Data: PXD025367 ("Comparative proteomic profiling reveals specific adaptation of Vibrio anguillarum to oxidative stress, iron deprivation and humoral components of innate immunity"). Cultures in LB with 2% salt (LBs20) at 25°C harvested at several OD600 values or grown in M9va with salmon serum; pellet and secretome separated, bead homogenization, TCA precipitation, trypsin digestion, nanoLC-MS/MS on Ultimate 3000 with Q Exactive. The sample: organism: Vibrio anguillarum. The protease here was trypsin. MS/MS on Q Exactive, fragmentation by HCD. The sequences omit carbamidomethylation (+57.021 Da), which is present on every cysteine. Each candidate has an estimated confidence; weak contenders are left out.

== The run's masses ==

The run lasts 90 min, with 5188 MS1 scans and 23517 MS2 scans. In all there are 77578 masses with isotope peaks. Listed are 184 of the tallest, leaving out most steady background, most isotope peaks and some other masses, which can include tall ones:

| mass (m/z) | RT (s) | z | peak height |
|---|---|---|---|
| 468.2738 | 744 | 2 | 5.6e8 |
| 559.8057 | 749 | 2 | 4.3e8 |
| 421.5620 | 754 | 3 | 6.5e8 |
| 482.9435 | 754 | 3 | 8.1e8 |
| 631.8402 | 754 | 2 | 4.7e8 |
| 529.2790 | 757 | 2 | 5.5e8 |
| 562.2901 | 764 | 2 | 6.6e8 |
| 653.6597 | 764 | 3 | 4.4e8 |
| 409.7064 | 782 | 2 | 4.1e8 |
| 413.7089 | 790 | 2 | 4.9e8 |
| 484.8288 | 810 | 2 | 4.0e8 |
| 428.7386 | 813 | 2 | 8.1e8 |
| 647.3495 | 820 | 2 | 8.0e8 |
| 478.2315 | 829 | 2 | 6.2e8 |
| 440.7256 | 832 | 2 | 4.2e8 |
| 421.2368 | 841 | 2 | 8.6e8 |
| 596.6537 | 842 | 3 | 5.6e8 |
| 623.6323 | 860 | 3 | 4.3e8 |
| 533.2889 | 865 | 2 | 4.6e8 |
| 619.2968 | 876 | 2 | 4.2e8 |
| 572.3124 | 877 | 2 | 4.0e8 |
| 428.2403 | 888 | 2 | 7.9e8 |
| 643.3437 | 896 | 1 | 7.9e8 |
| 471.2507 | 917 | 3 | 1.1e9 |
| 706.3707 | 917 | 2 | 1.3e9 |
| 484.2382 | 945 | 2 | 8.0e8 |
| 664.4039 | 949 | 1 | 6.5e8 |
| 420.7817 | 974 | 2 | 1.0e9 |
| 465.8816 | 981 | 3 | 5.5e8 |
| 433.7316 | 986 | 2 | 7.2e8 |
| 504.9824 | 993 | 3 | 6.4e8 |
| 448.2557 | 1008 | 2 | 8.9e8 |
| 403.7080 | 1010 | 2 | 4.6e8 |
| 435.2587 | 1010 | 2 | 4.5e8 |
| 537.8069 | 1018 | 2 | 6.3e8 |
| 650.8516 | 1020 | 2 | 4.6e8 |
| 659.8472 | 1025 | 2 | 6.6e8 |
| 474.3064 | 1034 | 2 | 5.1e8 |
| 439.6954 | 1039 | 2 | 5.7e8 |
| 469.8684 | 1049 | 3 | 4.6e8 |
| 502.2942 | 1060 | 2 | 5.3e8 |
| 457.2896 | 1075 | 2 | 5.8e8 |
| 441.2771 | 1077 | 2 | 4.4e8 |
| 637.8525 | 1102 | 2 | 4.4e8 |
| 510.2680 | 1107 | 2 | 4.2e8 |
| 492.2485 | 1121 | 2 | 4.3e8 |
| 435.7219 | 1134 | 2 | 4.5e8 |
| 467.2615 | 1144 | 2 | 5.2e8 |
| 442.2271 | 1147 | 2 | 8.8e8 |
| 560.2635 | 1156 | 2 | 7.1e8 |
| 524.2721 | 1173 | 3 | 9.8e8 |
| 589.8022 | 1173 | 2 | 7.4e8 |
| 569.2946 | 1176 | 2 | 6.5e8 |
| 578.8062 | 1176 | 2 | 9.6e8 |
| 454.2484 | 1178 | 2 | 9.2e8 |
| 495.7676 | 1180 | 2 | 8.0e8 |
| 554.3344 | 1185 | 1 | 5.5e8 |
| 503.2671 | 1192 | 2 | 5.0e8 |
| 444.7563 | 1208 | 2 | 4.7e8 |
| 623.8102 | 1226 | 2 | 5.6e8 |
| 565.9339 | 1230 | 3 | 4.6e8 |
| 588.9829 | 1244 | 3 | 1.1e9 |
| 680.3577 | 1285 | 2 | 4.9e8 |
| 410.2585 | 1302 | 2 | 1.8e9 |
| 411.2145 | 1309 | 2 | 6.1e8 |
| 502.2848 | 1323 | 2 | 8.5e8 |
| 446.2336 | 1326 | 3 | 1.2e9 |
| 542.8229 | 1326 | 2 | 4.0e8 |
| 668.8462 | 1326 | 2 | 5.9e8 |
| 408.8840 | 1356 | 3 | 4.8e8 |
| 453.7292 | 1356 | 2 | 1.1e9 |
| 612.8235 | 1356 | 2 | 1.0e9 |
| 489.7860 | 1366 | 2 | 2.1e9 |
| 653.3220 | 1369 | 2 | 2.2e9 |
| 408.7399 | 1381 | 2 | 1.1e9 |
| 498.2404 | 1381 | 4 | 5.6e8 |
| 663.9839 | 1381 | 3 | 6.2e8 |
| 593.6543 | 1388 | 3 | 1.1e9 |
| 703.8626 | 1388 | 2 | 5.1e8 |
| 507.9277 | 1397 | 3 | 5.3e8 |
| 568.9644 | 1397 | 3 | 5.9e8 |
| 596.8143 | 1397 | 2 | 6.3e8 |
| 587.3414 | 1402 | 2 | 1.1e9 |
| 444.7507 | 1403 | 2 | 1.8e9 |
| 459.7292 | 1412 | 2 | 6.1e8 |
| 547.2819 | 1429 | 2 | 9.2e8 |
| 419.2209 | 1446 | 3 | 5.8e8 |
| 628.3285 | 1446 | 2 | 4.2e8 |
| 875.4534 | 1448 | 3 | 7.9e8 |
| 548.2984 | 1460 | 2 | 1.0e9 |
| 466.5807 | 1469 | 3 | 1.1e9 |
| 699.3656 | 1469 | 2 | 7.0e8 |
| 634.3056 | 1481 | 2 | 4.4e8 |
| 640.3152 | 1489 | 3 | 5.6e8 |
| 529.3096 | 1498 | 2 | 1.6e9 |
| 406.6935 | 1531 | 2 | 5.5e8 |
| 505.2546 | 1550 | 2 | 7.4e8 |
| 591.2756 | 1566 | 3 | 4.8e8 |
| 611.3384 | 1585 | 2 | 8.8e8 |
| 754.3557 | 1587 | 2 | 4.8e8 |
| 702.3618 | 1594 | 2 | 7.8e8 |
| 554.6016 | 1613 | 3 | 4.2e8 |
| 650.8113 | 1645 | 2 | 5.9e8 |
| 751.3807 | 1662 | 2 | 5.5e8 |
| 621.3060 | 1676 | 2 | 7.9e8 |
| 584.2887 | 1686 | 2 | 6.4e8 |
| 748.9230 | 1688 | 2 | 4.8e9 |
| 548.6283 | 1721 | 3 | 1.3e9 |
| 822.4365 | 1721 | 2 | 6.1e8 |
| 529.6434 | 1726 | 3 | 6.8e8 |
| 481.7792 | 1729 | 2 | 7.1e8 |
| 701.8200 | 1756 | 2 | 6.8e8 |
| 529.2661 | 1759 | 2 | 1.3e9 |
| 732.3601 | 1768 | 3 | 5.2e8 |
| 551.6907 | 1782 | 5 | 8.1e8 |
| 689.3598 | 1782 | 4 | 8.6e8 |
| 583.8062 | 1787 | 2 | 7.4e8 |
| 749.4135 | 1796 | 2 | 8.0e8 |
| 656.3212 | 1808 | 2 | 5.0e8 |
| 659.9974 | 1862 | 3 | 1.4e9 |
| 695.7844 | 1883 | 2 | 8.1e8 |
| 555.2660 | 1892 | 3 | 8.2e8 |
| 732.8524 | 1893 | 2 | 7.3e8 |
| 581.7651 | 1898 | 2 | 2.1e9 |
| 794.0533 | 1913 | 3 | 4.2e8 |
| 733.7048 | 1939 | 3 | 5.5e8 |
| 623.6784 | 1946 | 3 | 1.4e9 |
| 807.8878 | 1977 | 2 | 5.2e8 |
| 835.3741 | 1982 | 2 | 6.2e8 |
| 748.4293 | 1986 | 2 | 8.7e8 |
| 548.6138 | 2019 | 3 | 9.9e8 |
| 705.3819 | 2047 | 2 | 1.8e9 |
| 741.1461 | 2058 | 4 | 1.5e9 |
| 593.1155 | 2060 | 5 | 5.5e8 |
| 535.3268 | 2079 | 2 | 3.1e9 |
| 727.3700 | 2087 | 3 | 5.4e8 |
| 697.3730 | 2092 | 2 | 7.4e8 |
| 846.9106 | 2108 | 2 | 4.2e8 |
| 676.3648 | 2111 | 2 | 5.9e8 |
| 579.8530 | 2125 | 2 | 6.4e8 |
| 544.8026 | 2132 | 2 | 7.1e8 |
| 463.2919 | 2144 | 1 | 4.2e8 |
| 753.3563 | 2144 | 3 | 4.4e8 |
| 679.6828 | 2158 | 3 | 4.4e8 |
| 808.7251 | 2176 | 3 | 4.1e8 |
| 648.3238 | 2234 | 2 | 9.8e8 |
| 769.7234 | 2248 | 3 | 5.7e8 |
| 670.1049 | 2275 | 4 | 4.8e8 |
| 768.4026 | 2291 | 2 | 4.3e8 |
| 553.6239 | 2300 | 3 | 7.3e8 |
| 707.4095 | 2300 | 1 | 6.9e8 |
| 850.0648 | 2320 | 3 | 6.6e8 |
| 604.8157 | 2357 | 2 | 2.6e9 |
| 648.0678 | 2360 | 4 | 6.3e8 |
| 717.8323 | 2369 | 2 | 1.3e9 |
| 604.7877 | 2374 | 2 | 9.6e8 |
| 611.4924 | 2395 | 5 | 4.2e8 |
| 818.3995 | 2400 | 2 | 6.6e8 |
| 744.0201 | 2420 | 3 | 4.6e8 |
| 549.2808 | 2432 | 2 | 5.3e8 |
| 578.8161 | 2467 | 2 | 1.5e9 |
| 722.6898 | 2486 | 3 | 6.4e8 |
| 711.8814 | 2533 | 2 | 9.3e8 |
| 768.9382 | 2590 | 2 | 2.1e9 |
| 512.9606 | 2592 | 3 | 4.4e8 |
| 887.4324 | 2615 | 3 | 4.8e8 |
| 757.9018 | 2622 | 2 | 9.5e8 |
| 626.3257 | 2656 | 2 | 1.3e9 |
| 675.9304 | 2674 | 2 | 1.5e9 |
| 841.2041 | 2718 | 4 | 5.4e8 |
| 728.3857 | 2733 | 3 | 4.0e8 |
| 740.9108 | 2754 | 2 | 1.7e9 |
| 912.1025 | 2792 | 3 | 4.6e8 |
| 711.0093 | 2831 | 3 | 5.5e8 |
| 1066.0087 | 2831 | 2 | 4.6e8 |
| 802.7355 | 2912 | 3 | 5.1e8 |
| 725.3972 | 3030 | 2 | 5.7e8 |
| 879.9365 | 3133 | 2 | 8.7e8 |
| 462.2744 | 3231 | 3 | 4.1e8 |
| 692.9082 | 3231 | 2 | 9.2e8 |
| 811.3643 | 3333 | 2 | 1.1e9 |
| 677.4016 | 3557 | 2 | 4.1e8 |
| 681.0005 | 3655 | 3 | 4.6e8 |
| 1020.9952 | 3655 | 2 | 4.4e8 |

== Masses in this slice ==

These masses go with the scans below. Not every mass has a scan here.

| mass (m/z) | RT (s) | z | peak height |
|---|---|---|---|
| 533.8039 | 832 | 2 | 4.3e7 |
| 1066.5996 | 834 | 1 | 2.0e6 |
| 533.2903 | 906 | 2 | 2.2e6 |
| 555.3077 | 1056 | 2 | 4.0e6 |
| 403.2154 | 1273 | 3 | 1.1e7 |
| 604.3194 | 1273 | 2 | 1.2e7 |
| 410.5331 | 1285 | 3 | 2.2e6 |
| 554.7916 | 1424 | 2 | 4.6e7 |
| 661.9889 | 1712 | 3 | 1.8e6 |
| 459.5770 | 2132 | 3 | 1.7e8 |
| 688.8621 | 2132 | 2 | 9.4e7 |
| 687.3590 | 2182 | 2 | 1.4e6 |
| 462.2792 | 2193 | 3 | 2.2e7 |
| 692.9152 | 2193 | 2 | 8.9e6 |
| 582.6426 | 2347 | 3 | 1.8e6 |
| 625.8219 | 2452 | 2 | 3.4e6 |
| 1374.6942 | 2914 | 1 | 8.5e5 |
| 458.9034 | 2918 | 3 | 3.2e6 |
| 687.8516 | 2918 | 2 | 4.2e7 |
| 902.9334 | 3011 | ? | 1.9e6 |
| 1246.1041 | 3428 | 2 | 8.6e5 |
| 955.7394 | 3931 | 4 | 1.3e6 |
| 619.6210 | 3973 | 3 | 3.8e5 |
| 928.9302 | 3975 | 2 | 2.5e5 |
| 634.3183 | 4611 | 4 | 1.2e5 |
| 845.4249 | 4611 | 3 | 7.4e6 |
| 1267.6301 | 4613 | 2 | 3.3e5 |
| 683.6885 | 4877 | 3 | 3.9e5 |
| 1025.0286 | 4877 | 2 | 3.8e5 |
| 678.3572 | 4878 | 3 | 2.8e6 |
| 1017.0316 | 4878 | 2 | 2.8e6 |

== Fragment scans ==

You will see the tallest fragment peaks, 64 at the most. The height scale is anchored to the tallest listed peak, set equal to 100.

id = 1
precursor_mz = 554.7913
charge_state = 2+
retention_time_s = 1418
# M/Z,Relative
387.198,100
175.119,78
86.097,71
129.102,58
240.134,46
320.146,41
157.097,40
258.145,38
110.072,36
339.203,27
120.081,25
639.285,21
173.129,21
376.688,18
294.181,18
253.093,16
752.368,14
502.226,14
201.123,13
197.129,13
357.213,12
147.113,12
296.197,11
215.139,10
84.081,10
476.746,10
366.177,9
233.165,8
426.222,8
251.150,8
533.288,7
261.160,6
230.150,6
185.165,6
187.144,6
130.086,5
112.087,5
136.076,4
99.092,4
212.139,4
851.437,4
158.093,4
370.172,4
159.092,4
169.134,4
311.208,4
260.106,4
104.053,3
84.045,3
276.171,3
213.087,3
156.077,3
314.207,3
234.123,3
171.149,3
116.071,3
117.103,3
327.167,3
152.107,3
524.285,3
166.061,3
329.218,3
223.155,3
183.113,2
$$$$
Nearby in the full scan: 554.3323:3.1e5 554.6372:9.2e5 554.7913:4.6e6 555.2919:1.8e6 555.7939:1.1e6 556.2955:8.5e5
Leading candidate: [+43.0058]-LTVLHDPDR
Confidence in the match: fairly high
Competing matches: none
Assigned peaks:
- 86.097: imm. L/I
- 110.072: imm. H
- 112.087: imm. R-NH3
- 129.102: a1
- 157.097: b1
- 158.093: y1-NH3
- 173.129: int. TV-CO
- 175.119: y1
- 183.113: int. TV-H2O
- 201.123: int. TV
- 213.087: int. DP
- 223.155: int. LH-CO
- 230.150: a2
- 240.134: b2-H2O
- 251.150: int. LH
- 253.093: int. HD
- 258.145: b2
- 296.197: int. TVL-H2O
- 314.207: int. TVL
- 320.146: y5^2
- 329.218: a3
- 339.203: b3-H2O
- 357.213: b3
- 366.177: int. LHD
- 370.172: y3-NH3
- 376.688: y6^2
- 387.198: y3
- 426.222: y7^2
- 476.746: y8^2
- 502.226: y4
- 639.285: y5
- 752.368: y6
- 851.437: y7

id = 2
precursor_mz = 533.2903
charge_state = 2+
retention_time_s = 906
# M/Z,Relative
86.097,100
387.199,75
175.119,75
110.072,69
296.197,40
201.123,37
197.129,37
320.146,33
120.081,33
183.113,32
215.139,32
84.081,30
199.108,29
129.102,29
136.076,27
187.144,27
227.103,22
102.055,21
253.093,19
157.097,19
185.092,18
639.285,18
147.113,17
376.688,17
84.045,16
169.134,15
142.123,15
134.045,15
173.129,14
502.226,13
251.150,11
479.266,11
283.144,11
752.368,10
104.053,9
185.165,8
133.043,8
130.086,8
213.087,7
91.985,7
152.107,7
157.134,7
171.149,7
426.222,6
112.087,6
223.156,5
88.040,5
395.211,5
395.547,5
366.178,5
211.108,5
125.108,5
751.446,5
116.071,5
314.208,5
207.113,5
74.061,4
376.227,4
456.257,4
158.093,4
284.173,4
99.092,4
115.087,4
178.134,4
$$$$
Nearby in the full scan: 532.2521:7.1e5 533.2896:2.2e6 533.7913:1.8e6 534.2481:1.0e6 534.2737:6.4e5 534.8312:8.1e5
Against scan 1, the neutral mass is about 43.00 Da lighter. Shared peaks include that scan's y1, y3, y4, y5, y5^2, y6, y6^2 and y7^2. Moved by the same mass: that scan's b2 to 215.139, b3 to 314.208.
Leading candidate: LTVLHDPDR
Confidence in the match: high
Competing matches: none
Assigned peaks:
- 74.061: imm. T
- 86.097: imm. L/I
- 88.040: imm. D
- 110.072: imm. H
- 112.087: imm. R-NH3
- 158.093: y1-NH3
- 173.129: int. TV-CO
- 175.119: y1
- 183.113: int. TV-H2O
- 185.092: int. DP-CO
- 187.144: a2
- 197.129: b2-H2O
- 201.123: int. TV
- 213.087: int. DP
- 215.139: b2
- 223.156: int. LH-CO
- 251.150: int. LH
- 253.093: int. HD
- 296.197: b3-H2O
- 314.208: b3
- 320.146: y5^2
- 366.178: int. LHD
- 376.688: y6^2
- 387.199: y3
- 426.222: y7^2
- 502.226: y4
- 639.285: y5
- 752.368: y6

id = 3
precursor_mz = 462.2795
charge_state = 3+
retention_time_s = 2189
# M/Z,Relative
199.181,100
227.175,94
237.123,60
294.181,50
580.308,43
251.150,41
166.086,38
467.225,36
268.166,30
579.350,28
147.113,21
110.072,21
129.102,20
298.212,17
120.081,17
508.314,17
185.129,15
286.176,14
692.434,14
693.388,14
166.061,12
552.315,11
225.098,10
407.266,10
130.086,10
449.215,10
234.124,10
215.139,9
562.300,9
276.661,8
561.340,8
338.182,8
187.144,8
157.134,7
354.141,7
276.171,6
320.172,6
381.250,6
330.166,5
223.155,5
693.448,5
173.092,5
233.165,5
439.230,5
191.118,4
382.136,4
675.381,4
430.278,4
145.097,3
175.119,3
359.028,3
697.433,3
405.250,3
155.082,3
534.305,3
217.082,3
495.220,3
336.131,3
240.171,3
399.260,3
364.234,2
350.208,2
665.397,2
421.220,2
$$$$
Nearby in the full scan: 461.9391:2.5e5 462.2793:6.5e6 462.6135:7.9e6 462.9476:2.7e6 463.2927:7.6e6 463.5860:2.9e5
Leading candidate: IHSEILIATLFK
Confidence in the match: high
Competing matches: none
Assigned peaks:
- 110.072: imm. H
- 120.081: imm. F
- 129.102: y1-H2O
- 130.086: y1-NH3
- 147.113: y1
- 223.155: a2
- 251.150: b2
- 268.166: int. IAT-H2O
- 276.171: y2-H2O
- 286.176: int. IAT
- 294.181: y2
- 298.212: int. LIA
- 320.172: b3-H2O
- 330.166: int. SEI
- 336.131: int. HSE-H2O
- 338.182: b3
- 354.141: int. HSE
- 399.260: int. LIAT
- 407.266: y3
- 439.230: a4
- 449.215: b4-H2O
- 467.225: b4
- 508.314: y4
- 552.315: a5
- 561.340: y5-H2O
- 562.300: b5-H2O
- 579.350: y5
- 580.308: b5
- 665.397: a6
- 675.381: b6-H2O
- 692.434: y6
- 693.388: b6

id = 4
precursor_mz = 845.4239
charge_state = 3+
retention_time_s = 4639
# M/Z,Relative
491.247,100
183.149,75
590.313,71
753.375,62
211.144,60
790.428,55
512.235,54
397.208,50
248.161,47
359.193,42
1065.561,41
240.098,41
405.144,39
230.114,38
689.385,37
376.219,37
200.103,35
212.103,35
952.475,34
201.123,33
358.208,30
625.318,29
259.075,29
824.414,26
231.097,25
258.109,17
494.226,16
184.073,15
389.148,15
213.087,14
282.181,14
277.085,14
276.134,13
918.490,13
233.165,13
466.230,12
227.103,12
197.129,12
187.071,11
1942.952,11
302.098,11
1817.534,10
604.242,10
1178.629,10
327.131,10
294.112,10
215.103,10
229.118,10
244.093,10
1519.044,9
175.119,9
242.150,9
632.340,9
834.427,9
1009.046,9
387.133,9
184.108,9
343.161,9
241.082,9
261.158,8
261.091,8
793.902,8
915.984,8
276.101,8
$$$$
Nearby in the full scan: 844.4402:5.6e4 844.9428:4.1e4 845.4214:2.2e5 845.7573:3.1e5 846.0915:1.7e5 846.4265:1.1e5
Leading candidate: PLADDLQAQM[+15.9949]EQLFQTVVDQTK
Confidence in the match: high
Competing matches: none
Assigned peaks:
- 183.149: a2
- 187.071: int. AD
- 200.103: int. QA
- 201.123: int. TV
- 211.144: b2
- 212.103: int. QT-H2O
- 215.103: int. VD
- 229.118: int. DL
- 230.114: int. QT
- 233.165: int. LF-CO
- 240.098: int. EQ-H2O
- 242.150: int. LQ
- 244.093: int. DQ
- 248.161: y2
- 258.109: int. EQ
- 259.075: int. M[+15.9949]E-H2O
- 261.158: int. LF
- 276.101: int. QM[+15.9949]
- 276.134: int. FQ
- 277.085: int. M[+15.9949]E
- 282.181: b3
- 302.098: int. ADD
- 343.161: int. VDQ
- 358.208: y3-H2O
- 359.193: y3-NH3
- 376.219: y3
- 387.133: int. QM[+15.9949]E-H2O
- 397.208: b4
- 405.144: int. QM[+15.9949]E
- 491.247: y4
- 494.226: b5-H2O
- 512.235: b5
- 590.313: y5
- 625.318: b6
- 689.385: y6
- 753.375: b7
- 790.428: y7
- 824.414: b8
- 918.490: y8
- 952.475: b9
- 1065.561: y9

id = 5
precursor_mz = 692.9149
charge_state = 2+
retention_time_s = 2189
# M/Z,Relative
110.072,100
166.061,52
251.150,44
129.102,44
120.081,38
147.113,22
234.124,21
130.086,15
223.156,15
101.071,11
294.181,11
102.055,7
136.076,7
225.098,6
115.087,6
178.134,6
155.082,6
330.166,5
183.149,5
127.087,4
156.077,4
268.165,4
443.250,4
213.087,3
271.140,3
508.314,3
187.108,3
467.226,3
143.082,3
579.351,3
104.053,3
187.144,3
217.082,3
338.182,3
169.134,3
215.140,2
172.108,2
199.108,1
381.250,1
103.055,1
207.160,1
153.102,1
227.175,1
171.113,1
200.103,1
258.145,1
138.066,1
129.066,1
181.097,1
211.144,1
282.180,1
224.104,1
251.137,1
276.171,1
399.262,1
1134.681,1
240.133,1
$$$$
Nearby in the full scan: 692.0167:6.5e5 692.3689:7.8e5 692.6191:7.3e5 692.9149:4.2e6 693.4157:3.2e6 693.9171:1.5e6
Same neutral mass as scan 3, in a different charge state and at about the same time. The peaks in common include that scan's b2, b3, b4, y1, y2, y4 and y5.
Leading candidate: IHSEILIATLFK
Confidence in the match: high
Competing matches: none
Assigned peaks:
- 102.055: imm. E
- 110.072: imm. H
- 120.081: imm. F
- 129.102: y1-H2O
- 130.086: y1-NH3
- 147.113: y1
- 187.144: int. TL-CO
- 215.140: int. TL
- 217.082: int. SE
- 223.156: a2
- 225.098: int. HS
- 227.175: int. IL
- 251.150: b2
- 276.171: y2-H2O
- 294.181: y2
- 330.166: int. SEI
- 338.182: b3
- 399.262: int. LIAT
- 443.250: int. SEIL
- 467.226: b4
- 508.314: y4
- 579.351: y5
- 1134.681: y10

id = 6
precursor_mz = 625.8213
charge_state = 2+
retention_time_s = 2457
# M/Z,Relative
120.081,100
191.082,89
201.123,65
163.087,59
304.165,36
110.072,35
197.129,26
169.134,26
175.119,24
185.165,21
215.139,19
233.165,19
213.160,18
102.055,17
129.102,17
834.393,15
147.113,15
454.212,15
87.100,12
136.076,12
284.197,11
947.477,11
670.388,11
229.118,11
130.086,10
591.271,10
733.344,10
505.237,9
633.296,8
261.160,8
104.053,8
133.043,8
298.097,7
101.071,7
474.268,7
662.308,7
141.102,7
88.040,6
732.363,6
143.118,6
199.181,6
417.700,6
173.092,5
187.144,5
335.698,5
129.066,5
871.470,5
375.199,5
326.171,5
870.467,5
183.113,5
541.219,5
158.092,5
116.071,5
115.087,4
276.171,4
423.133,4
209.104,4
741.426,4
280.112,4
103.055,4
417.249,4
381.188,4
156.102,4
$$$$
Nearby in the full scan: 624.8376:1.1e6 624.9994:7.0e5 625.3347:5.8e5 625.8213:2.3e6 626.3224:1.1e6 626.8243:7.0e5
Leading candidate: [+43.0058]-FILTAAHCFK
Confidence in the match: fairly high
Competing matches: none
Assigned peaks:
- 110.072: imm. H
- 120.081: imm. F
- 129.102: y1-H2O
- 130.086: y1-NH3
- 133.043: imm. C(cam)
- 147.113: y1
- 163.087: a1
- 173.092: int. TA
- 187.144: int. LT-CO
- 191.082: b1
- 197.129: int. LT-H2O
- 209.104: int. AH
- 215.139: int. LT
- 276.171: a2
- 298.097: int. HC
- 304.165: b2
- 381.188: int. TAAH
- 417.249: b3
- 417.700: y7^2
- 454.212: y3
- 591.271: y4
- 662.308: y5
- 733.344: y6
- 834.393: y7
- 947.477: y8

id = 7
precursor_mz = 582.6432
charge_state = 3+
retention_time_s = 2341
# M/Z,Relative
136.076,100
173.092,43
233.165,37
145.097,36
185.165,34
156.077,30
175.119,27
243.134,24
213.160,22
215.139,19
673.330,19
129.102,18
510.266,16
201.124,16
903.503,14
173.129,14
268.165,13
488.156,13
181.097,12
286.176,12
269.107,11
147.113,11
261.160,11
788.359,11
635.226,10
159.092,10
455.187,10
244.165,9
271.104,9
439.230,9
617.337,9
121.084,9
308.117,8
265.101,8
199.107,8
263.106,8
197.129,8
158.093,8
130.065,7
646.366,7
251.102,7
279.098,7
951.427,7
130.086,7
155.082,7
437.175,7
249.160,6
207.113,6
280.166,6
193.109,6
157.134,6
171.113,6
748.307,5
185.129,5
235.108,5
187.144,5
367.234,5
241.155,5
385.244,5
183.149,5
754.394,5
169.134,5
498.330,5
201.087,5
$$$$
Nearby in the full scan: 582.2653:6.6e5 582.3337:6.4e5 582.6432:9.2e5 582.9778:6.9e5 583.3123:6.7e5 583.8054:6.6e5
Leading candidate: VLATLPTVYDYATYR
Confidence in the match: high
Competing matches: none
Assigned peaks:
- 136.076: imm. Y
- 158.093: y1-NH3
- 175.119: y1
- 185.165: a2
- 213.160: b2
- 268.165: int. LAT-H2O
- 286.176: int. LAT
- 367.234: b4-H2O
- 385.244: b4
- 439.230: y3
- 498.330: b5
- 510.266: y4
- 673.330: y5
- 788.359: y6
- 951.427: y7

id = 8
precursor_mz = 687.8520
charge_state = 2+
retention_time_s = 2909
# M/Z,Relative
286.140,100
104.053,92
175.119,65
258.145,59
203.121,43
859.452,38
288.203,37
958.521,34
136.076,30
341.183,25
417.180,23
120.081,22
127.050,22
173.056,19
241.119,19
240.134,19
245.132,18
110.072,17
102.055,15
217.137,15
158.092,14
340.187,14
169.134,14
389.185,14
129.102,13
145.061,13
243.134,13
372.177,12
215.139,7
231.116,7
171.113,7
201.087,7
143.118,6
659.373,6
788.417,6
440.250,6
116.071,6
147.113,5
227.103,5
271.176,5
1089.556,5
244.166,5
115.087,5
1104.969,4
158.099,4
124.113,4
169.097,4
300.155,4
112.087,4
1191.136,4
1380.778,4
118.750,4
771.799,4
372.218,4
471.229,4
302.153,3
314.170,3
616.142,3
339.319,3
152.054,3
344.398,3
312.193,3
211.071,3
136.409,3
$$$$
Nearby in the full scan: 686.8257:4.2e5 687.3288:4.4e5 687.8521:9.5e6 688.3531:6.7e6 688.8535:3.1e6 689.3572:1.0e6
Leading candidate: N[+0.9840]GLMVAEIEELR
Confidence in the match: high
Competing matches: none
Assigned peaks:
- 102.055: imm. E
- 104.053: imm. M
- 112.087: imm. R-NH3
- 143.118: int. GL-CO
- 145.061: a2
- 158.092: y1-NH3
- 171.113: int. GL
- 173.056: b2
- 175.119: y1
- 201.087: int. AE
- 203.121: int. MV-CO
- 215.139: int. EI-CO
- 217.137: int. LM-CO
- 231.116: int. MV
- 243.134: int. EI
- 245.132: int. LM
- 258.145: a3
- 271.176: y2-NH3
- 286.140: b3
- 288.203: y2
- 300.155: int. VAE
- 302.153: int. GLM
- 314.170: int. AEI
- 372.177: int. EIE
- 389.185: a4
- 417.180: b4
- 659.373: y5
- 788.417: y6
- 859.452: y7
- 958.521: y8
- 1089.556: y9

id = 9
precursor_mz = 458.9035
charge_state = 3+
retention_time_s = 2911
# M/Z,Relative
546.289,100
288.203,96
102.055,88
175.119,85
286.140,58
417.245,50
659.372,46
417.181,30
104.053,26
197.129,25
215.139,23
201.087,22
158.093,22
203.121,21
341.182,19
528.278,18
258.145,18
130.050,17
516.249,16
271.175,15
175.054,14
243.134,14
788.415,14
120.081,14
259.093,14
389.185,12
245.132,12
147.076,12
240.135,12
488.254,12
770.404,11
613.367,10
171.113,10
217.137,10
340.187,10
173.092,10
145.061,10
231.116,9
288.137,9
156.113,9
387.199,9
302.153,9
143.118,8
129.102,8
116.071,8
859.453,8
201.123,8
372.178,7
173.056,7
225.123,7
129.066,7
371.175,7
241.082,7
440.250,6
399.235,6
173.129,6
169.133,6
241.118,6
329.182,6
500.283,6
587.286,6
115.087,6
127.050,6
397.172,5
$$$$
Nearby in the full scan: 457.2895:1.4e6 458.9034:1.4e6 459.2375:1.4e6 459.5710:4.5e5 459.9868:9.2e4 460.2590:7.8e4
The same neutral mass as scan 8, at another charge and at about the same time. Recurring here: scan 8's b2, b3, b4, y1, y2, y5, y6 and y7.
Leading candidate: N[+0.9840]GLMVAEIEELR
Confidence in the match: high
Competing matches: none
Assigned peaks:
- 102.055: imm. E
- 104.053: imm. M
- 143.118: int. GL-CO
- 145.061: a2
- 158.093: y1-NH3
- 171.113: int. GL
- 173.056: b2
- 173.092: int. AE-CO
- 175.119: y1
- 201.087: int. AE
- 203.121: int. MV-CO
- 215.139: int. EI-CO
- 217.137: int. LM-CO
- 225.123: int. EI-H2O
- 231.116: int. MV
- 241.082: int. EE-H2O
- 243.134: int. EI
- 245.132: int. LM
- 258.145: a3
- 259.093: int. EE
- 271.175: y2-NH3
- 286.140: b3
- 288.203: y2
- 302.153: int. GLM
- 372.178: int. EIE
- 389.185: a4
- 399.235: y3-H2O
- 417.181: b4
- 417.245: y3
- 488.254: a5
- 516.249: b5
- 528.278: y4-H2O
- 546.289: y4
- 587.286: b6
- 659.372: y5
- 770.404: y6-H2O
- 788.415: y6
- 859.453: y7

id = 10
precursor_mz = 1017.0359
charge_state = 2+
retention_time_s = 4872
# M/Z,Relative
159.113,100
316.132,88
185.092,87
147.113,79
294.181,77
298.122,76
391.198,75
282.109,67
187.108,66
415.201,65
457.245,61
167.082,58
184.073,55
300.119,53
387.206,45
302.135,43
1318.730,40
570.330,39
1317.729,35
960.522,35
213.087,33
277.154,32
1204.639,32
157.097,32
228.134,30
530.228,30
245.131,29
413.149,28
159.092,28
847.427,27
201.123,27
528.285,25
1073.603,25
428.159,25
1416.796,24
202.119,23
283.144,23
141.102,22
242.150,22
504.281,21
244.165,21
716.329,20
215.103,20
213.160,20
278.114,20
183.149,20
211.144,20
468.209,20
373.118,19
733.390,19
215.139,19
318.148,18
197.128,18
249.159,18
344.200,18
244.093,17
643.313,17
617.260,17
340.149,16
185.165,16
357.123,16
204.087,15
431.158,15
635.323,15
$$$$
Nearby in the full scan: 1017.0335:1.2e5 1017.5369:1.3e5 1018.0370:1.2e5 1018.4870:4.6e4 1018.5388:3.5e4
Leading candidate: SVDPSMVLMLLNYLYFK
Confidence in the match: fairly high
Competing matches: none
Assigned peaks:
- 147.113: y1
- 159.113: a2
- 187.108: b2
- 277.154: y2-NH3
- 282.109: int. DPS-H2O
- 294.181: y2
- 298.122: int. PSM-H2O
- 300.119: int. DPS
- 302.135: b3
- 316.132: int. PSM
- 318.148: int. SMV
- 344.200: int. MVL
- 391.198: int. LNY
- 415.201: int. PSMV
- 431.158: int. DPSM
- 457.245: y3
- 468.209: b5-H2O
- 504.281: int. LLNY
- 528.285: int. PSMVL
- 570.330: y4
- 617.260: b6
- 716.329: b7
- 733.390: y5
- 960.522: y7
- 1073.603: y8
- 1204.639: y9
- 1317.729: y10
- 1318.730: y10 13C
- 1416.796: y11

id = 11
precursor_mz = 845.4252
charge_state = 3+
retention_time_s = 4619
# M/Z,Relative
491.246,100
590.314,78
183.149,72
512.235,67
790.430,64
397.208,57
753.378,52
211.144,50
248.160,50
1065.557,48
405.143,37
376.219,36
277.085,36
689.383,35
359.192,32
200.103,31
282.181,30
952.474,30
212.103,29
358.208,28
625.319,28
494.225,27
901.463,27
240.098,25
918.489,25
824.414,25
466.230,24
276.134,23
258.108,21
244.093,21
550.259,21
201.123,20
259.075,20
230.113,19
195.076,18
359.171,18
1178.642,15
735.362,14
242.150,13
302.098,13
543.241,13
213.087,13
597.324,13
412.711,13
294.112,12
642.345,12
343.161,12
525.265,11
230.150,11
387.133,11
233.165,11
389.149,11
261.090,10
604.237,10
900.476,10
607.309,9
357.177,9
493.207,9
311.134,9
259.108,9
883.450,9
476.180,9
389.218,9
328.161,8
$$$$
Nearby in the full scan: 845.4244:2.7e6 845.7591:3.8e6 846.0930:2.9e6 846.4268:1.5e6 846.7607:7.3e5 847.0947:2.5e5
Same precursor as scan 4 and at about the same time. Shared peaks include that scan's y2, y3, y4, y5, y6, y7, y8 and y9.
Leading candidate: PLADDLQAQM[+15.9949]EQLFQTVVDQTK
Confidence in the match: high
Competing matches: none
Assigned peaks:
- 183.149: a2
- 200.103: int. QA
- 201.123: int. TV
- 211.144: b2
- 212.103: int. QT-H2O
- 230.113: int. QT
- 230.150: y2-H2O
- 240.098: int. EQ-H2O
- 242.150: int. LQ
- 244.093: int. DQ
- 248.160: y2
- 258.108: int. EQ
- 259.075: int. M[+15.9949]E-H2O
- 276.134: int. FQ
- 277.085: int. M[+15.9949]E
- 282.181: b3
- 302.098: int. ADD
- 328.161: int. QAQ
- 343.161: int. VDQ
- 357.177: int. DLQ
- 358.208: y3-H2O
- 359.192: y3-NH3
- 376.219: y3
- 387.133: int. QM[+15.9949]E-H2O
- 389.218: int. QLF
- 397.208: b4
- 405.143: int. QM[+15.9949]E
- 476.180: int. AQM[+15.9949]E
- 491.246: y4
- 494.225: b5-H2O
- 512.235: b5
- 590.314: y5
- 597.324: a6
- 607.309: b6-H2O
- 625.319: b6
- 689.383: y6
- 735.362: b7-H2O
- 753.378: b7
- 790.430: y7
- 824.414: b8
- 900.476: y8-H2O
- 901.463: y8-NH3
- 918.489: y8
- 952.474: b9
- 1065.557: y9
- 1178.642: y10

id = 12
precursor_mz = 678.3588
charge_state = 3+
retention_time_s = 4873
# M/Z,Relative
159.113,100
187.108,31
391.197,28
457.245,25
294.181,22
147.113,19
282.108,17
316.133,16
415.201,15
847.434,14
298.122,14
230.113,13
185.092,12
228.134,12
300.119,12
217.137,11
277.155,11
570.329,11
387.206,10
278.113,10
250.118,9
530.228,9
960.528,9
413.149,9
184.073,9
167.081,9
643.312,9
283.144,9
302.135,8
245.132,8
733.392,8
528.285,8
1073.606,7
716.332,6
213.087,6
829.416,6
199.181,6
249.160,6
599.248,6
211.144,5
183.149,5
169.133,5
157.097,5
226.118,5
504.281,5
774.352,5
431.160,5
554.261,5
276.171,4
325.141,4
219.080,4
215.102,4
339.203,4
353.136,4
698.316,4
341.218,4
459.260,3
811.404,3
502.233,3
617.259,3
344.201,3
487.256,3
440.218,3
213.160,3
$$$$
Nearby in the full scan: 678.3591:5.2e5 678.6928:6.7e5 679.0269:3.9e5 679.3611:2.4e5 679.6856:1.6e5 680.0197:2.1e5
Same neutral mass as scan 10, at another charge and at about the same time. Shared peaks include scan 10's b7, y1, y2, y3, y4, y5, y7 and y8.
Leading candidate: SVDPSMVLMLLNYLYFK
Confidence in the match: high
Competing matches: none
Assigned peaks:
- 147.113: y1
- 157.097: int. PS-CO
- 159.113: a2
- 167.081: int. PS-H2O
- 185.092: int. PS
- 187.108: b2
- 213.087: int. DP
- 213.160: int. VL
- 215.102: int. VD
- 217.137: int. LM-CO
- 219.080: int. SM
- 228.134: int. LN
- 245.132: int. LM
- 250.118: int. NY-CO
- 276.171: y2-H2O
- 277.155: y2-NH3
- 278.113: int. NY
- 282.108: int. DPS-H2O
- 294.181: y2
- 298.122: int. PSM-H2O
- 300.119: int. DPS
- 302.135: b3
- 316.133: int. PSM
- 341.218: int. LLN
- 344.201: int. MVL
- 391.197: int. LNY
- 415.201: int. PSMV
- 431.160: int. DPSM
- 440.218: y3-NH3
- 457.245: y3
- 504.281: int. LLNY
- 528.285: int. PSMVL
- 554.261: int. NYLY
- 570.329: y4
- 599.248: b6-H2O
- 617.259: b6
- 698.316: b7-H2O
- 716.332: b7
- 733.392: y5
- 811.404: b8-H2O
- 829.416: b8
- 847.434: y6
- 960.528: y7
- 1073.606: y8

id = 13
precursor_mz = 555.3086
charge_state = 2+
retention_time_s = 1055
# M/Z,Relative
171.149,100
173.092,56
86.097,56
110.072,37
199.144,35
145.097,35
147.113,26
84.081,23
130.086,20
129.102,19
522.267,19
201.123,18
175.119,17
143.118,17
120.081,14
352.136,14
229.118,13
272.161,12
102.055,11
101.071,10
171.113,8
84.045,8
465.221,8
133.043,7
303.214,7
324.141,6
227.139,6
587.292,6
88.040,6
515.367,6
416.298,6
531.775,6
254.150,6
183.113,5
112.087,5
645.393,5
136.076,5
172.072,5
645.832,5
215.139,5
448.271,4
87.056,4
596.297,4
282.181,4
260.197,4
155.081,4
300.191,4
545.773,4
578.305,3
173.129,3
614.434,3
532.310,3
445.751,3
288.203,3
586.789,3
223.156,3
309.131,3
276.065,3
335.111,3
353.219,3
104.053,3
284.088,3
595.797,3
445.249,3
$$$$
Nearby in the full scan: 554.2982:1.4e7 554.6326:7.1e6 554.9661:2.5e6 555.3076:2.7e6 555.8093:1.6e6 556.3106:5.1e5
Leading candidate: [+43.0058]-GNHLIGNTIK
Confidence in the match: medium
Competing matches: none
Assigned peaks:
- 84.081: imm. K-NH3
- 86.097: imm. L/I
- 87.056: imm. N
- 110.072: imm. H
- 129.102: y1-H2O
- 130.086: y1-NH3
- 147.113: y1
- 260.197: y2
- 324.141: a3
- 335.111: b3-NH3
- 352.136: b3
- 448.271: y8^2
- 465.221: b4
- 532.310: y5
- 578.305: b5
- 645.393: y6

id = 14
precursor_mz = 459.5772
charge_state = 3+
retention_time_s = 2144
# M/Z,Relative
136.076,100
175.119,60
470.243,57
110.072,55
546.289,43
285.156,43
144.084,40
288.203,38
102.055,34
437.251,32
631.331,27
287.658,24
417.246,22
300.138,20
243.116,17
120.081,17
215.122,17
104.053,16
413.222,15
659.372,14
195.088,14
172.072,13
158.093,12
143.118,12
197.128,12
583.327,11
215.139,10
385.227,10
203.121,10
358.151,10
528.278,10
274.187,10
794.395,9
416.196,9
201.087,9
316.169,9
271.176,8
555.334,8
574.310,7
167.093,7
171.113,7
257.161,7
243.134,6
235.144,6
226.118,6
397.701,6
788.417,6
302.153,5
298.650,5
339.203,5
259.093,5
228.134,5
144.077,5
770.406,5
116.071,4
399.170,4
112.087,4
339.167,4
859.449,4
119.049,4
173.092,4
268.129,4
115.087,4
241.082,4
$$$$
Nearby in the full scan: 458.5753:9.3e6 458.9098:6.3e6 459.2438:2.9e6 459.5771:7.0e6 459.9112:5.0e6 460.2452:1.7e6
Leading candidate: NGLMVAEIEELR at M+3
Confidence in the match: high
Competing matches: none
Assigned peaks:
- 102.055: imm. E
- 104.053: imm. M
- 112.087: imm. R-NH3
- 144.077: a2
- 158.093: y1-NH3
- 172.072: b2
- 175.119: y1
- 257.161: a3
- 268.129: b3-NH3
- 271.176: y2-NH3
- 285.156: b3
- 288.203: y2
- 302.153: int. GLM
- 399.170: b4-NH3
- 416.196: b4
- 417.246: y3
- 528.278: y4-H2O
- 546.289: y4
- 659.372: y5
- 770.406: y6-H2O
- 788.417: y6
- 859.449: y7

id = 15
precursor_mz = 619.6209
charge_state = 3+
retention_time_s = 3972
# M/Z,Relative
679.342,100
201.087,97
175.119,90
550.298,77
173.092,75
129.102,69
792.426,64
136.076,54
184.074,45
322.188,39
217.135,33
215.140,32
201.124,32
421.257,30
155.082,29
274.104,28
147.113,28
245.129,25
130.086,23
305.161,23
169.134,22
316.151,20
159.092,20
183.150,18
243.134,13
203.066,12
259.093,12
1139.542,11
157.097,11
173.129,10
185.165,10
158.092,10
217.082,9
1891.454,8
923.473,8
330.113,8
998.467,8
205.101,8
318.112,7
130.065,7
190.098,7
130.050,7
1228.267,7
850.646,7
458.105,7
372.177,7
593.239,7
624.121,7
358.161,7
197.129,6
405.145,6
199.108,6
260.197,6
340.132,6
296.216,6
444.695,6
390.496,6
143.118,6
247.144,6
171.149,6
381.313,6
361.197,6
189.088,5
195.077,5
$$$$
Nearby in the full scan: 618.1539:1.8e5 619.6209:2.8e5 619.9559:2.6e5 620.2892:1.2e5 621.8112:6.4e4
Leading candidate: AELSDAMDTMIEEVFR
Confidence in the match: high
Competing matches: none
Assigned peaks:
- 158.092: y1-NH3
- 173.092: a2
- 173.129: int. LS-CO
- 175.119: y1
- 189.088: int. DT-CO
- 201.087: b2
- 201.124: int. LS
- 203.066: int. SD
- 215.140: int. EL-CO
- 217.082: int. DT
- 243.134: int. EL
- 247.144: int. VF
- 259.093: int. EE
- 274.104: int. SDA
- 305.161: y2-NH3
- 316.151: int. LSD
- 318.112: int. DAM
- 322.188: y2
- 358.161: int. EEV
- 372.177: int. IEE
- 405.145: int. SDAM
- 421.257: y3
- 550.298: y4
- 679.342: y5
- 792.426: y6
- 923.473: y7
- 1139.542: y9

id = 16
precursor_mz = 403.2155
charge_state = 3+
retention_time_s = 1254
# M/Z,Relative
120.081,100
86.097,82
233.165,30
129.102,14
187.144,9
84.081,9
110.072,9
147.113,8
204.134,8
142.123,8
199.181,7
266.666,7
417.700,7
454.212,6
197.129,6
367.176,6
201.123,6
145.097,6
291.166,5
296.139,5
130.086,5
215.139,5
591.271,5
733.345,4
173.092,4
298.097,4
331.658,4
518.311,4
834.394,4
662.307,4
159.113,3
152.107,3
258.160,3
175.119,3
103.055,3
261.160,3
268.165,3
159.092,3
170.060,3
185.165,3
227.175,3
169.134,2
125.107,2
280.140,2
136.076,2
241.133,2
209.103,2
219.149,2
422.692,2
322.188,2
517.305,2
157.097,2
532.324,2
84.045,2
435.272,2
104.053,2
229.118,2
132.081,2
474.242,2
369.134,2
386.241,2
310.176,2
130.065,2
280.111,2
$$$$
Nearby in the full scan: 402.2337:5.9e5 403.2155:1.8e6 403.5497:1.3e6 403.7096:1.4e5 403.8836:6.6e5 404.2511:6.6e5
Against scan 6, the neutral mass is about 43.00 Da lighter. Recurring here: that scan's y1, y3, y4, y5, y6, y7 and y7^2. Moved by the same mass: scan 6's b2 to 261.160.
Leading candidate: FILTAAHCFK
Confidence in the match: high
Competing matches: none
Assigned peaks:
- 84.081: imm. K-NH3
- 86.097: imm. L/I
- 110.072: imm. H
- 120.081: imm. F
- 129.102: y1-H2O
- 130.086: y1-NH3
- 145.097: int. TA-CO
- 147.113: y1
- 173.092: int. TA
- 187.144: int. LT-CO
- 197.129: int. LT-H2O
- 199.181: int. IL-CO
- 209.103: int. AH
- 215.139: int. LT
- 227.175: int. IL
- 233.165: a2
- 261.160: b2
- 280.140: int. AAH
- 296.139: y4^2
- 298.097: int. HC
- 331.658: y5^2
- 367.176: y6^2
- 369.134: int. AHC
- 417.700: y7^2
- 454.212: y3
- 474.242: y8^2
- 591.271: y4
- 662.307: y5
- 733.345: y6
- 834.394: y7

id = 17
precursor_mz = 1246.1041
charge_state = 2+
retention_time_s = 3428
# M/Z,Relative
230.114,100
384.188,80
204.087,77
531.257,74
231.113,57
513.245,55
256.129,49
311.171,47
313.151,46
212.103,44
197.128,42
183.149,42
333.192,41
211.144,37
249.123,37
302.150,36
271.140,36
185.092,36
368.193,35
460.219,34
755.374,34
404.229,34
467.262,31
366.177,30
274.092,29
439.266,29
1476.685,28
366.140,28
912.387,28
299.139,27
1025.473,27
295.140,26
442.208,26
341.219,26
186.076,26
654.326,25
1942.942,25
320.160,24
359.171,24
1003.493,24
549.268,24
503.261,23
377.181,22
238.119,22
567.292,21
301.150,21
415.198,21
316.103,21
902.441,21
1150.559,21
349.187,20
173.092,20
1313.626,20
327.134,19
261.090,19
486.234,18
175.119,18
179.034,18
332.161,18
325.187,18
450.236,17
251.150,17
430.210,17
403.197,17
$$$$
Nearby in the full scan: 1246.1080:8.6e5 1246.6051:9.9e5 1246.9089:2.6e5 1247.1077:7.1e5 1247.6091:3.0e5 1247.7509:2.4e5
Leading candidate: TGAFTAPVNGVYYFTFTSYAWK
Confidence in the match: high
Competing matches: none
Assigned peaks:
- 212.103: b3-H2O
- 230.114: b3
- 271.140: int. VNG
- 302.150: int. AFT-H2O
- 311.171: int. PVN
- 320.160: int. AFT
- 333.192: y2
- 349.187: a4
- 359.171: b4-H2O
- 368.193: int. PVNG
- 377.181: b4
- 404.229: y3
- 460.219: b5-H2O
- 467.262: int. PVNGV
- 531.257: b6-H2O
- 549.268: b6
- 567.292: y4
- 654.326: y5
- 755.374: y6
- 902.441: y7
- 1003.493: y8
- 1150.559: y9
- 1313.626: y10
- 1476.685: y11
- 1942.942: y16

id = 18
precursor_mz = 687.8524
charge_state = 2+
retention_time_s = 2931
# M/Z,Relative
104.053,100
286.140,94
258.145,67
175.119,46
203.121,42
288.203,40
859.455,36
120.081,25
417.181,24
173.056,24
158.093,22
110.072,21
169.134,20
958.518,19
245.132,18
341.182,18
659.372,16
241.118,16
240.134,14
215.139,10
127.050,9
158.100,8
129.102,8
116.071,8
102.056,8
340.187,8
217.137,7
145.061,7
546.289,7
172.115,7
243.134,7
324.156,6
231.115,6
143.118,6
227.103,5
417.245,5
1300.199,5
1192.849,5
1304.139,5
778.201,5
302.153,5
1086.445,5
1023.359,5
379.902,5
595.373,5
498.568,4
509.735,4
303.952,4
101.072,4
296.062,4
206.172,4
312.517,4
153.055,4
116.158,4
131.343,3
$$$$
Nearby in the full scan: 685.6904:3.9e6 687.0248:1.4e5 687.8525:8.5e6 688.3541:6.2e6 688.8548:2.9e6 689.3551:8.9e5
The same precursor as scan 8 and at about the same time. Shared peaks include scan 8's b2, b3, b4, y1, y2, y5, y7 and y8.
Leading candidate: N[+0.9840]GLMVAEIEELR
Confidence in the match: high
Competing matches: none
Assigned peaks:
- 102.056: imm. E
- 104.053: imm. M
- 145.061: a2
- 158.093: y1-NH3
- 173.056: b2
- 175.119: y1
- 203.121: int. MV-CO
- 215.139: int. EI-CO
- 217.137: int. LM-CO
- 231.115: int. MV
- 243.134: int. EI
- 245.132: int. LM
- 258.145: a3
- 286.140: b3
- 288.203: y2
- 302.153: int. GLM
- 417.181: b4
- 417.245: y3
- 546.289: y4
- 659.372: y5
- 859.455: y7
- 958.518: y8

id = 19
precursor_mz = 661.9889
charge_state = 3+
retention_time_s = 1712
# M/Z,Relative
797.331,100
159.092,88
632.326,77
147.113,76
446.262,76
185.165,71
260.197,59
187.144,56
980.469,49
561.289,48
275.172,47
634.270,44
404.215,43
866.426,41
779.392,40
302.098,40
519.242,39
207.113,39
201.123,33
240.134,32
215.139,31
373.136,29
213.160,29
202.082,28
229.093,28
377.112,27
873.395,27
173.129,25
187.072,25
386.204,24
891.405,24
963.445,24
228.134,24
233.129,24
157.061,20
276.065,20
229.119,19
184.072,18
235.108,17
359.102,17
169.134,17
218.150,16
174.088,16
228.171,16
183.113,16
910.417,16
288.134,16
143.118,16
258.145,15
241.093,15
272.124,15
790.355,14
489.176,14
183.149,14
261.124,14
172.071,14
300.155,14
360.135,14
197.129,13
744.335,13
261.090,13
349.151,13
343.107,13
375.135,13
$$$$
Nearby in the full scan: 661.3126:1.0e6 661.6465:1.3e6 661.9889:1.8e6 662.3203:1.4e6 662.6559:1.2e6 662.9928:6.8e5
Leading candidate: VKCDTWTINSFADGEIK
Confidence in the match: high
Competing matches: none
Assigned peaks:
- 147.113: y1
- 159.092: imm. W
- 228.171: b2
- 260.197: y2
- 300.155: int. GEI
- 302.098: int. DGE
- 349.151: int. NSF
- 359.102: int. CDT-H2O
- 373.136: int. ADGE
- 377.112: int. CDT
- 446.262: y4
- 561.289: y5
- 632.326: y6
- 779.392: y7
- 790.355: b6
- 866.426: y8
- 873.395: b7-H2O
- 891.405: b7
- 910.417: b16-H2O^2
- 963.445: y9-NH3
- 980.469: y9

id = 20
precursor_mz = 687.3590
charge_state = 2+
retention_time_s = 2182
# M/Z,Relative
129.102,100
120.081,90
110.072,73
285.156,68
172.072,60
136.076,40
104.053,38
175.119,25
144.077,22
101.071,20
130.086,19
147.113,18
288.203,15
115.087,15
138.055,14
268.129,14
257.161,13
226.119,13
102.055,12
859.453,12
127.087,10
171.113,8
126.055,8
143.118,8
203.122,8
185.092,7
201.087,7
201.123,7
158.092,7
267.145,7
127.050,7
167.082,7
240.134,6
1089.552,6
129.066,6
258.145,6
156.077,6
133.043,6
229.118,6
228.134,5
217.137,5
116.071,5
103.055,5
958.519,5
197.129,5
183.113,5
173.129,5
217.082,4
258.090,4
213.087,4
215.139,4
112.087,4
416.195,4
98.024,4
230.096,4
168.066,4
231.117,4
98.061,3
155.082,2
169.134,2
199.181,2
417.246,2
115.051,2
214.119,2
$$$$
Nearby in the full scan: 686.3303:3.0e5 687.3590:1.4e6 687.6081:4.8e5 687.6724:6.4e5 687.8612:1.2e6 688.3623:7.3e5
Relative to scan 9, the neutral mass is about 0.99 Da lighter. The peaks in common include that scan's y1, y2, y3 and y7. Shifted by that mass: that scan's b2 to 172.072, b3 to 285.156, b4 to 416.195.
Leading candidate: NGLMVAEIEELR
Confidence in the match: high
Competing matches: none
Assigned peaks:
- 102.055: imm. E
- 104.053: imm. M
- 112.087: imm. R-NH3
- 144.077: a2
- 158.092: y1-NH3
- 172.072: b2
- 175.119: y1
- 257.161: a3
- 267.145: b3-H2O
- 268.129: b3-NH3
- 285.156: b3
- 288.203: y2
- 416.195: b4
- 417.246: y3
- 859.453: y7
- 958.519: y8
- 1089.552: y9

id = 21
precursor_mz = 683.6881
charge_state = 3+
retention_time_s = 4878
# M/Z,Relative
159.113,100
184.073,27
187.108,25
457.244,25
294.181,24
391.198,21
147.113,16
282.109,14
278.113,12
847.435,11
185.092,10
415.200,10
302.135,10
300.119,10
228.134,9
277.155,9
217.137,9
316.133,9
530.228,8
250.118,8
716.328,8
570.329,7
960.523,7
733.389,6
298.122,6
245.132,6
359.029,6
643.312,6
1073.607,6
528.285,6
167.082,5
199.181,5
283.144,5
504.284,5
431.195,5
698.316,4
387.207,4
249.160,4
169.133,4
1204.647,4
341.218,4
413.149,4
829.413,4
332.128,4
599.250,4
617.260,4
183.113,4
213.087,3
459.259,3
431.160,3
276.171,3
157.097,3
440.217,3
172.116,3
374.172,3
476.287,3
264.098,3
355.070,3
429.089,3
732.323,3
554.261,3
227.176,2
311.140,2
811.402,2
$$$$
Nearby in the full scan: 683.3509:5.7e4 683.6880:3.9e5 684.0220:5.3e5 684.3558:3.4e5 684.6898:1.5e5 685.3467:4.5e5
Against scan 10, this peptide measures about 15.99 Da heavier. The peaks in common include that scan's b7, y1, y2, y3, y4, y5, y7 and y8.
Leading candidate: SVDPSMVLM[+15.9949]LLNYLYFK
Confidence in the match: high
Competing matches: none
Assigned peaks:
- 147.113: y1
- 157.097: int. PS-CO
- 159.113: a2
- 167.082: int. PS-H2O
- 185.092: int. PS
- 187.108: b2
- 199.181: int. LL-CO
- 213.087: int. DP
- 227.176: int. LL
- 228.134: int. LN
- 250.118: int. NY-CO
- 276.171: y2-H2O
- 277.155: y2-NH3
- 278.113: int. NY
- 282.109: int. DPS-H2O
- 283.144: int. YF-CO
- 294.181: y2
- 298.122: int. PSM-H2O
- 300.119: int. DPS
- 302.135: b3
- 311.140: int. YF
- 316.133: int. PSM
- 341.218: int. LLN
- 391.198: int. LNY
- 415.200: int. PSMV
- 431.160: int. DPSM
- 440.217: y3-NH3
- 457.244: y3
- 504.284: int. LLNY
- 528.285: int. PSMVL
- 554.261: int. NYLY
- 570.329: y4
- 599.250: b6-H2O
- 617.260: b6
- 698.316: b7-H2O
- 716.328: b7
- 733.389: y5
- 811.402: b8-H2O
- 829.413: b8
- 847.435: y6
- 960.523: y7
- 1073.607: y8

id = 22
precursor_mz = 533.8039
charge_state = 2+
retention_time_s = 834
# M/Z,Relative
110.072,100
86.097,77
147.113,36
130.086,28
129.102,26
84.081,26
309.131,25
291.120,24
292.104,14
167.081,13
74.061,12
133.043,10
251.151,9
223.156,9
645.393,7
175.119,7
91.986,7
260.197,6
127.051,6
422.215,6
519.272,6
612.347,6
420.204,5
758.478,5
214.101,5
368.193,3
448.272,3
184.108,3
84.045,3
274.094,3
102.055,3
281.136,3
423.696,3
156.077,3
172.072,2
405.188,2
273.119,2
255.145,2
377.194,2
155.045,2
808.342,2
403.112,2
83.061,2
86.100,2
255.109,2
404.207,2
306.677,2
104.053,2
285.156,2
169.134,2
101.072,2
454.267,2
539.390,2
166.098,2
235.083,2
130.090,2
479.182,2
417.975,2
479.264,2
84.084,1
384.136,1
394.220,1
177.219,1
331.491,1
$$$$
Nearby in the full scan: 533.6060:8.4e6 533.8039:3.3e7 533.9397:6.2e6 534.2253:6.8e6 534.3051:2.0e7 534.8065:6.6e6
Leading candidate: GNHLIGNTIK
Confidence in the match: fairly high
Competing matches: none
Assigned peaks:
- 74.061: imm. T
- 84.081: imm. K-NH3
- 86.097: imm. L/I
- 110.072: imm. H
- 129.102: y1-H2O
- 130.086: y1-NH3
- 147.113: y1
- 155.045: b2-NH3
- 172.072: b2
- 223.156: int. HL-CO
- 251.151: int. HL
- 255.109: int. GNT-H2O
- 260.197: y2
- 273.119: int. GNT
- 281.136: a3
- 285.156: int. IGN
- 291.120: b3-H2O
- 292.104: b3-NH3
- 309.131: b3
- 394.220: a4
- 404.207: b8^2
- 405.188: b4-NH3
- 422.215: b4
- 448.272: y8^2
- 645.393: y6
- 758.478: y7

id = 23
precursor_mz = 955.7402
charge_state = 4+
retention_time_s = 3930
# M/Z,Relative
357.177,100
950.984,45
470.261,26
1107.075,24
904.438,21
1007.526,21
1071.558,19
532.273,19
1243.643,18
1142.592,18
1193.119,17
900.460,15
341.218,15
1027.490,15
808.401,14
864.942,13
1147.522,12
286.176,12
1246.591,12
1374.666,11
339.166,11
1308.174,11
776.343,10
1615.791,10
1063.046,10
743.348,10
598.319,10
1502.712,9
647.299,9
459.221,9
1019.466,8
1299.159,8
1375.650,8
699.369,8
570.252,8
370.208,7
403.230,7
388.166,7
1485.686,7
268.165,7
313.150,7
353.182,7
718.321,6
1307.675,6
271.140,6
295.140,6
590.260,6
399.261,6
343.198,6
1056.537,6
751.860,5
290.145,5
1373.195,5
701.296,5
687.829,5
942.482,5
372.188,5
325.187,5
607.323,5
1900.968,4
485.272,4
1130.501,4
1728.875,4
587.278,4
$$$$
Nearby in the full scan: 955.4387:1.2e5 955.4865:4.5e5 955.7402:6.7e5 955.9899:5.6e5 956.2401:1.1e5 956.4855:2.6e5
Leading candidate: DLQIQTTQQM[+15.9949]QTTAAQITALLQQVQDKEDEIDR at M+3
Confidence in the match: fairly high
Competing matches: none
Assigned peaks:
- 268.165: int. ITA-H2O
- 271.140: int. AAQ
- 286.176: int. ITA
- 290.145: y2
- 325.187: int. IQT-H2O
- 339.166: b3-H2O
- 343.198: int. IQT
- 357.177: b3
- 370.208: int. QIQ
- 372.188: int. QDK
- 399.261: int. ITAL
- 403.230: y3
- 459.221: int. QTTQ
- 470.261: b4
- 532.273: y4
- 598.319: b5
- 647.299: y5
- 687.829: y11^2
- 699.369: b6
- 743.348: y12-NH3^2
- 751.860: y12^2
- 776.343: y6
- 808.401: y13^2
- 864.942: y14^2
- 900.460: y15^2
- 904.438: y7
- 950.984: y16^2
- 1007.526: y17^2
- 1019.466: y8
- 1056.537: b9
- 1063.046: y18-NH3^2
- 1071.558: y18^2
- 1107.075: y19^2
- 1130.501: y9-NH3
- 1142.592: y20^2
- 1147.522: y9
- 1193.119: y21^2
- 1243.643: y22^2
- 1246.591: y10
- 1299.159: y23-NH3^2
- 1307.675: y23^2
- 1308.174: y23^2 13C
- 1485.686: y12-NH3
- 1502.712: y12
- 1615.791: y13
- 1728.875: y14
- 1900.968: y16

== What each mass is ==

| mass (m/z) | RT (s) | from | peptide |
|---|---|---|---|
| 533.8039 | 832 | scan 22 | GNHLIGNTIK |
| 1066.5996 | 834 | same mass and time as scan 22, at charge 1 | GNHLIGNTIK |
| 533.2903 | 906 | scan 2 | LTVLHDPDR |
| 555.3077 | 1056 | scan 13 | [+43.0058]-GNHLIGNTIK (uncertain) |
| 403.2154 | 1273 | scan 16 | FILTAAHCFK |
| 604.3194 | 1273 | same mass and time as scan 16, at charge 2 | FILTAAHCFK |
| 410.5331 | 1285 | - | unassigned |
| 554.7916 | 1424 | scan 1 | [+43.0058]-LTVLHDPDR |
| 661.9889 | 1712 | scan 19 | VKCDTWTINSFADGEIK |
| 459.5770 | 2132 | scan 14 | NGLMVAEIEELR at M+3 |
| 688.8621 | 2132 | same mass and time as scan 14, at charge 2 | NGLMVAEIEELR at M+3 |
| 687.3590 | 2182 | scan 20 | NGLMVAEIEELR |
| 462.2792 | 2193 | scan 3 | IHSEILIATLFK |
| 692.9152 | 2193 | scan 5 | IHSEILIATLFK |
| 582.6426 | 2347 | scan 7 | VLATLPTVYDYATYR |
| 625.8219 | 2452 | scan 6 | [+43.0058]-FILTAAHCFK |
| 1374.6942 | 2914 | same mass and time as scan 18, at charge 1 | N[+0.9840]GLMVAEIEELR |
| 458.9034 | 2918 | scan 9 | N[+0.9840]GLMVAEIEELR |
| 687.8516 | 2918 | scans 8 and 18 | N[+0.9840]GLMVAEIEELR |
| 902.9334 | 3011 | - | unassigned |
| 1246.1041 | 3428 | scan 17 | TGAFTAPVNGVYYFTFTSYAWK |
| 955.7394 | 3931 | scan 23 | DLQIQTTQQM[+15.9949]QTTAAQITALLQQVQDKEDEIDR at M+3 |
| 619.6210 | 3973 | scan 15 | AELSDAMDTMIEEVFR |
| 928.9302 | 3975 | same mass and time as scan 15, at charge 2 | AELSDAMDTMIEEVFR |
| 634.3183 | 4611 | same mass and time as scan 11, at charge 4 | PLADDLQAQM[+15.9949]EQLFQTVVDQTK |
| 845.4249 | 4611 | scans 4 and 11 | PLADDLQAQM[+15.9949]EQLFQTVVDQTK |
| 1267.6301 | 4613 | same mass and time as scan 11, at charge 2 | PLADDLQAQM[+15.9949]EQLFQTVVDQTK |
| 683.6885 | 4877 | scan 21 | SVDPSMVLM[+15.9949]LLNYLYFK |
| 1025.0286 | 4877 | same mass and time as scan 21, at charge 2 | SVDPSMVLM[+15.9949]LLNYLYFK |
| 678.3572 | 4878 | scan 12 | SVDPSMVLMLLNYLYFK |
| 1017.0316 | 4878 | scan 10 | SVDPSMVLMLLNYLYFK |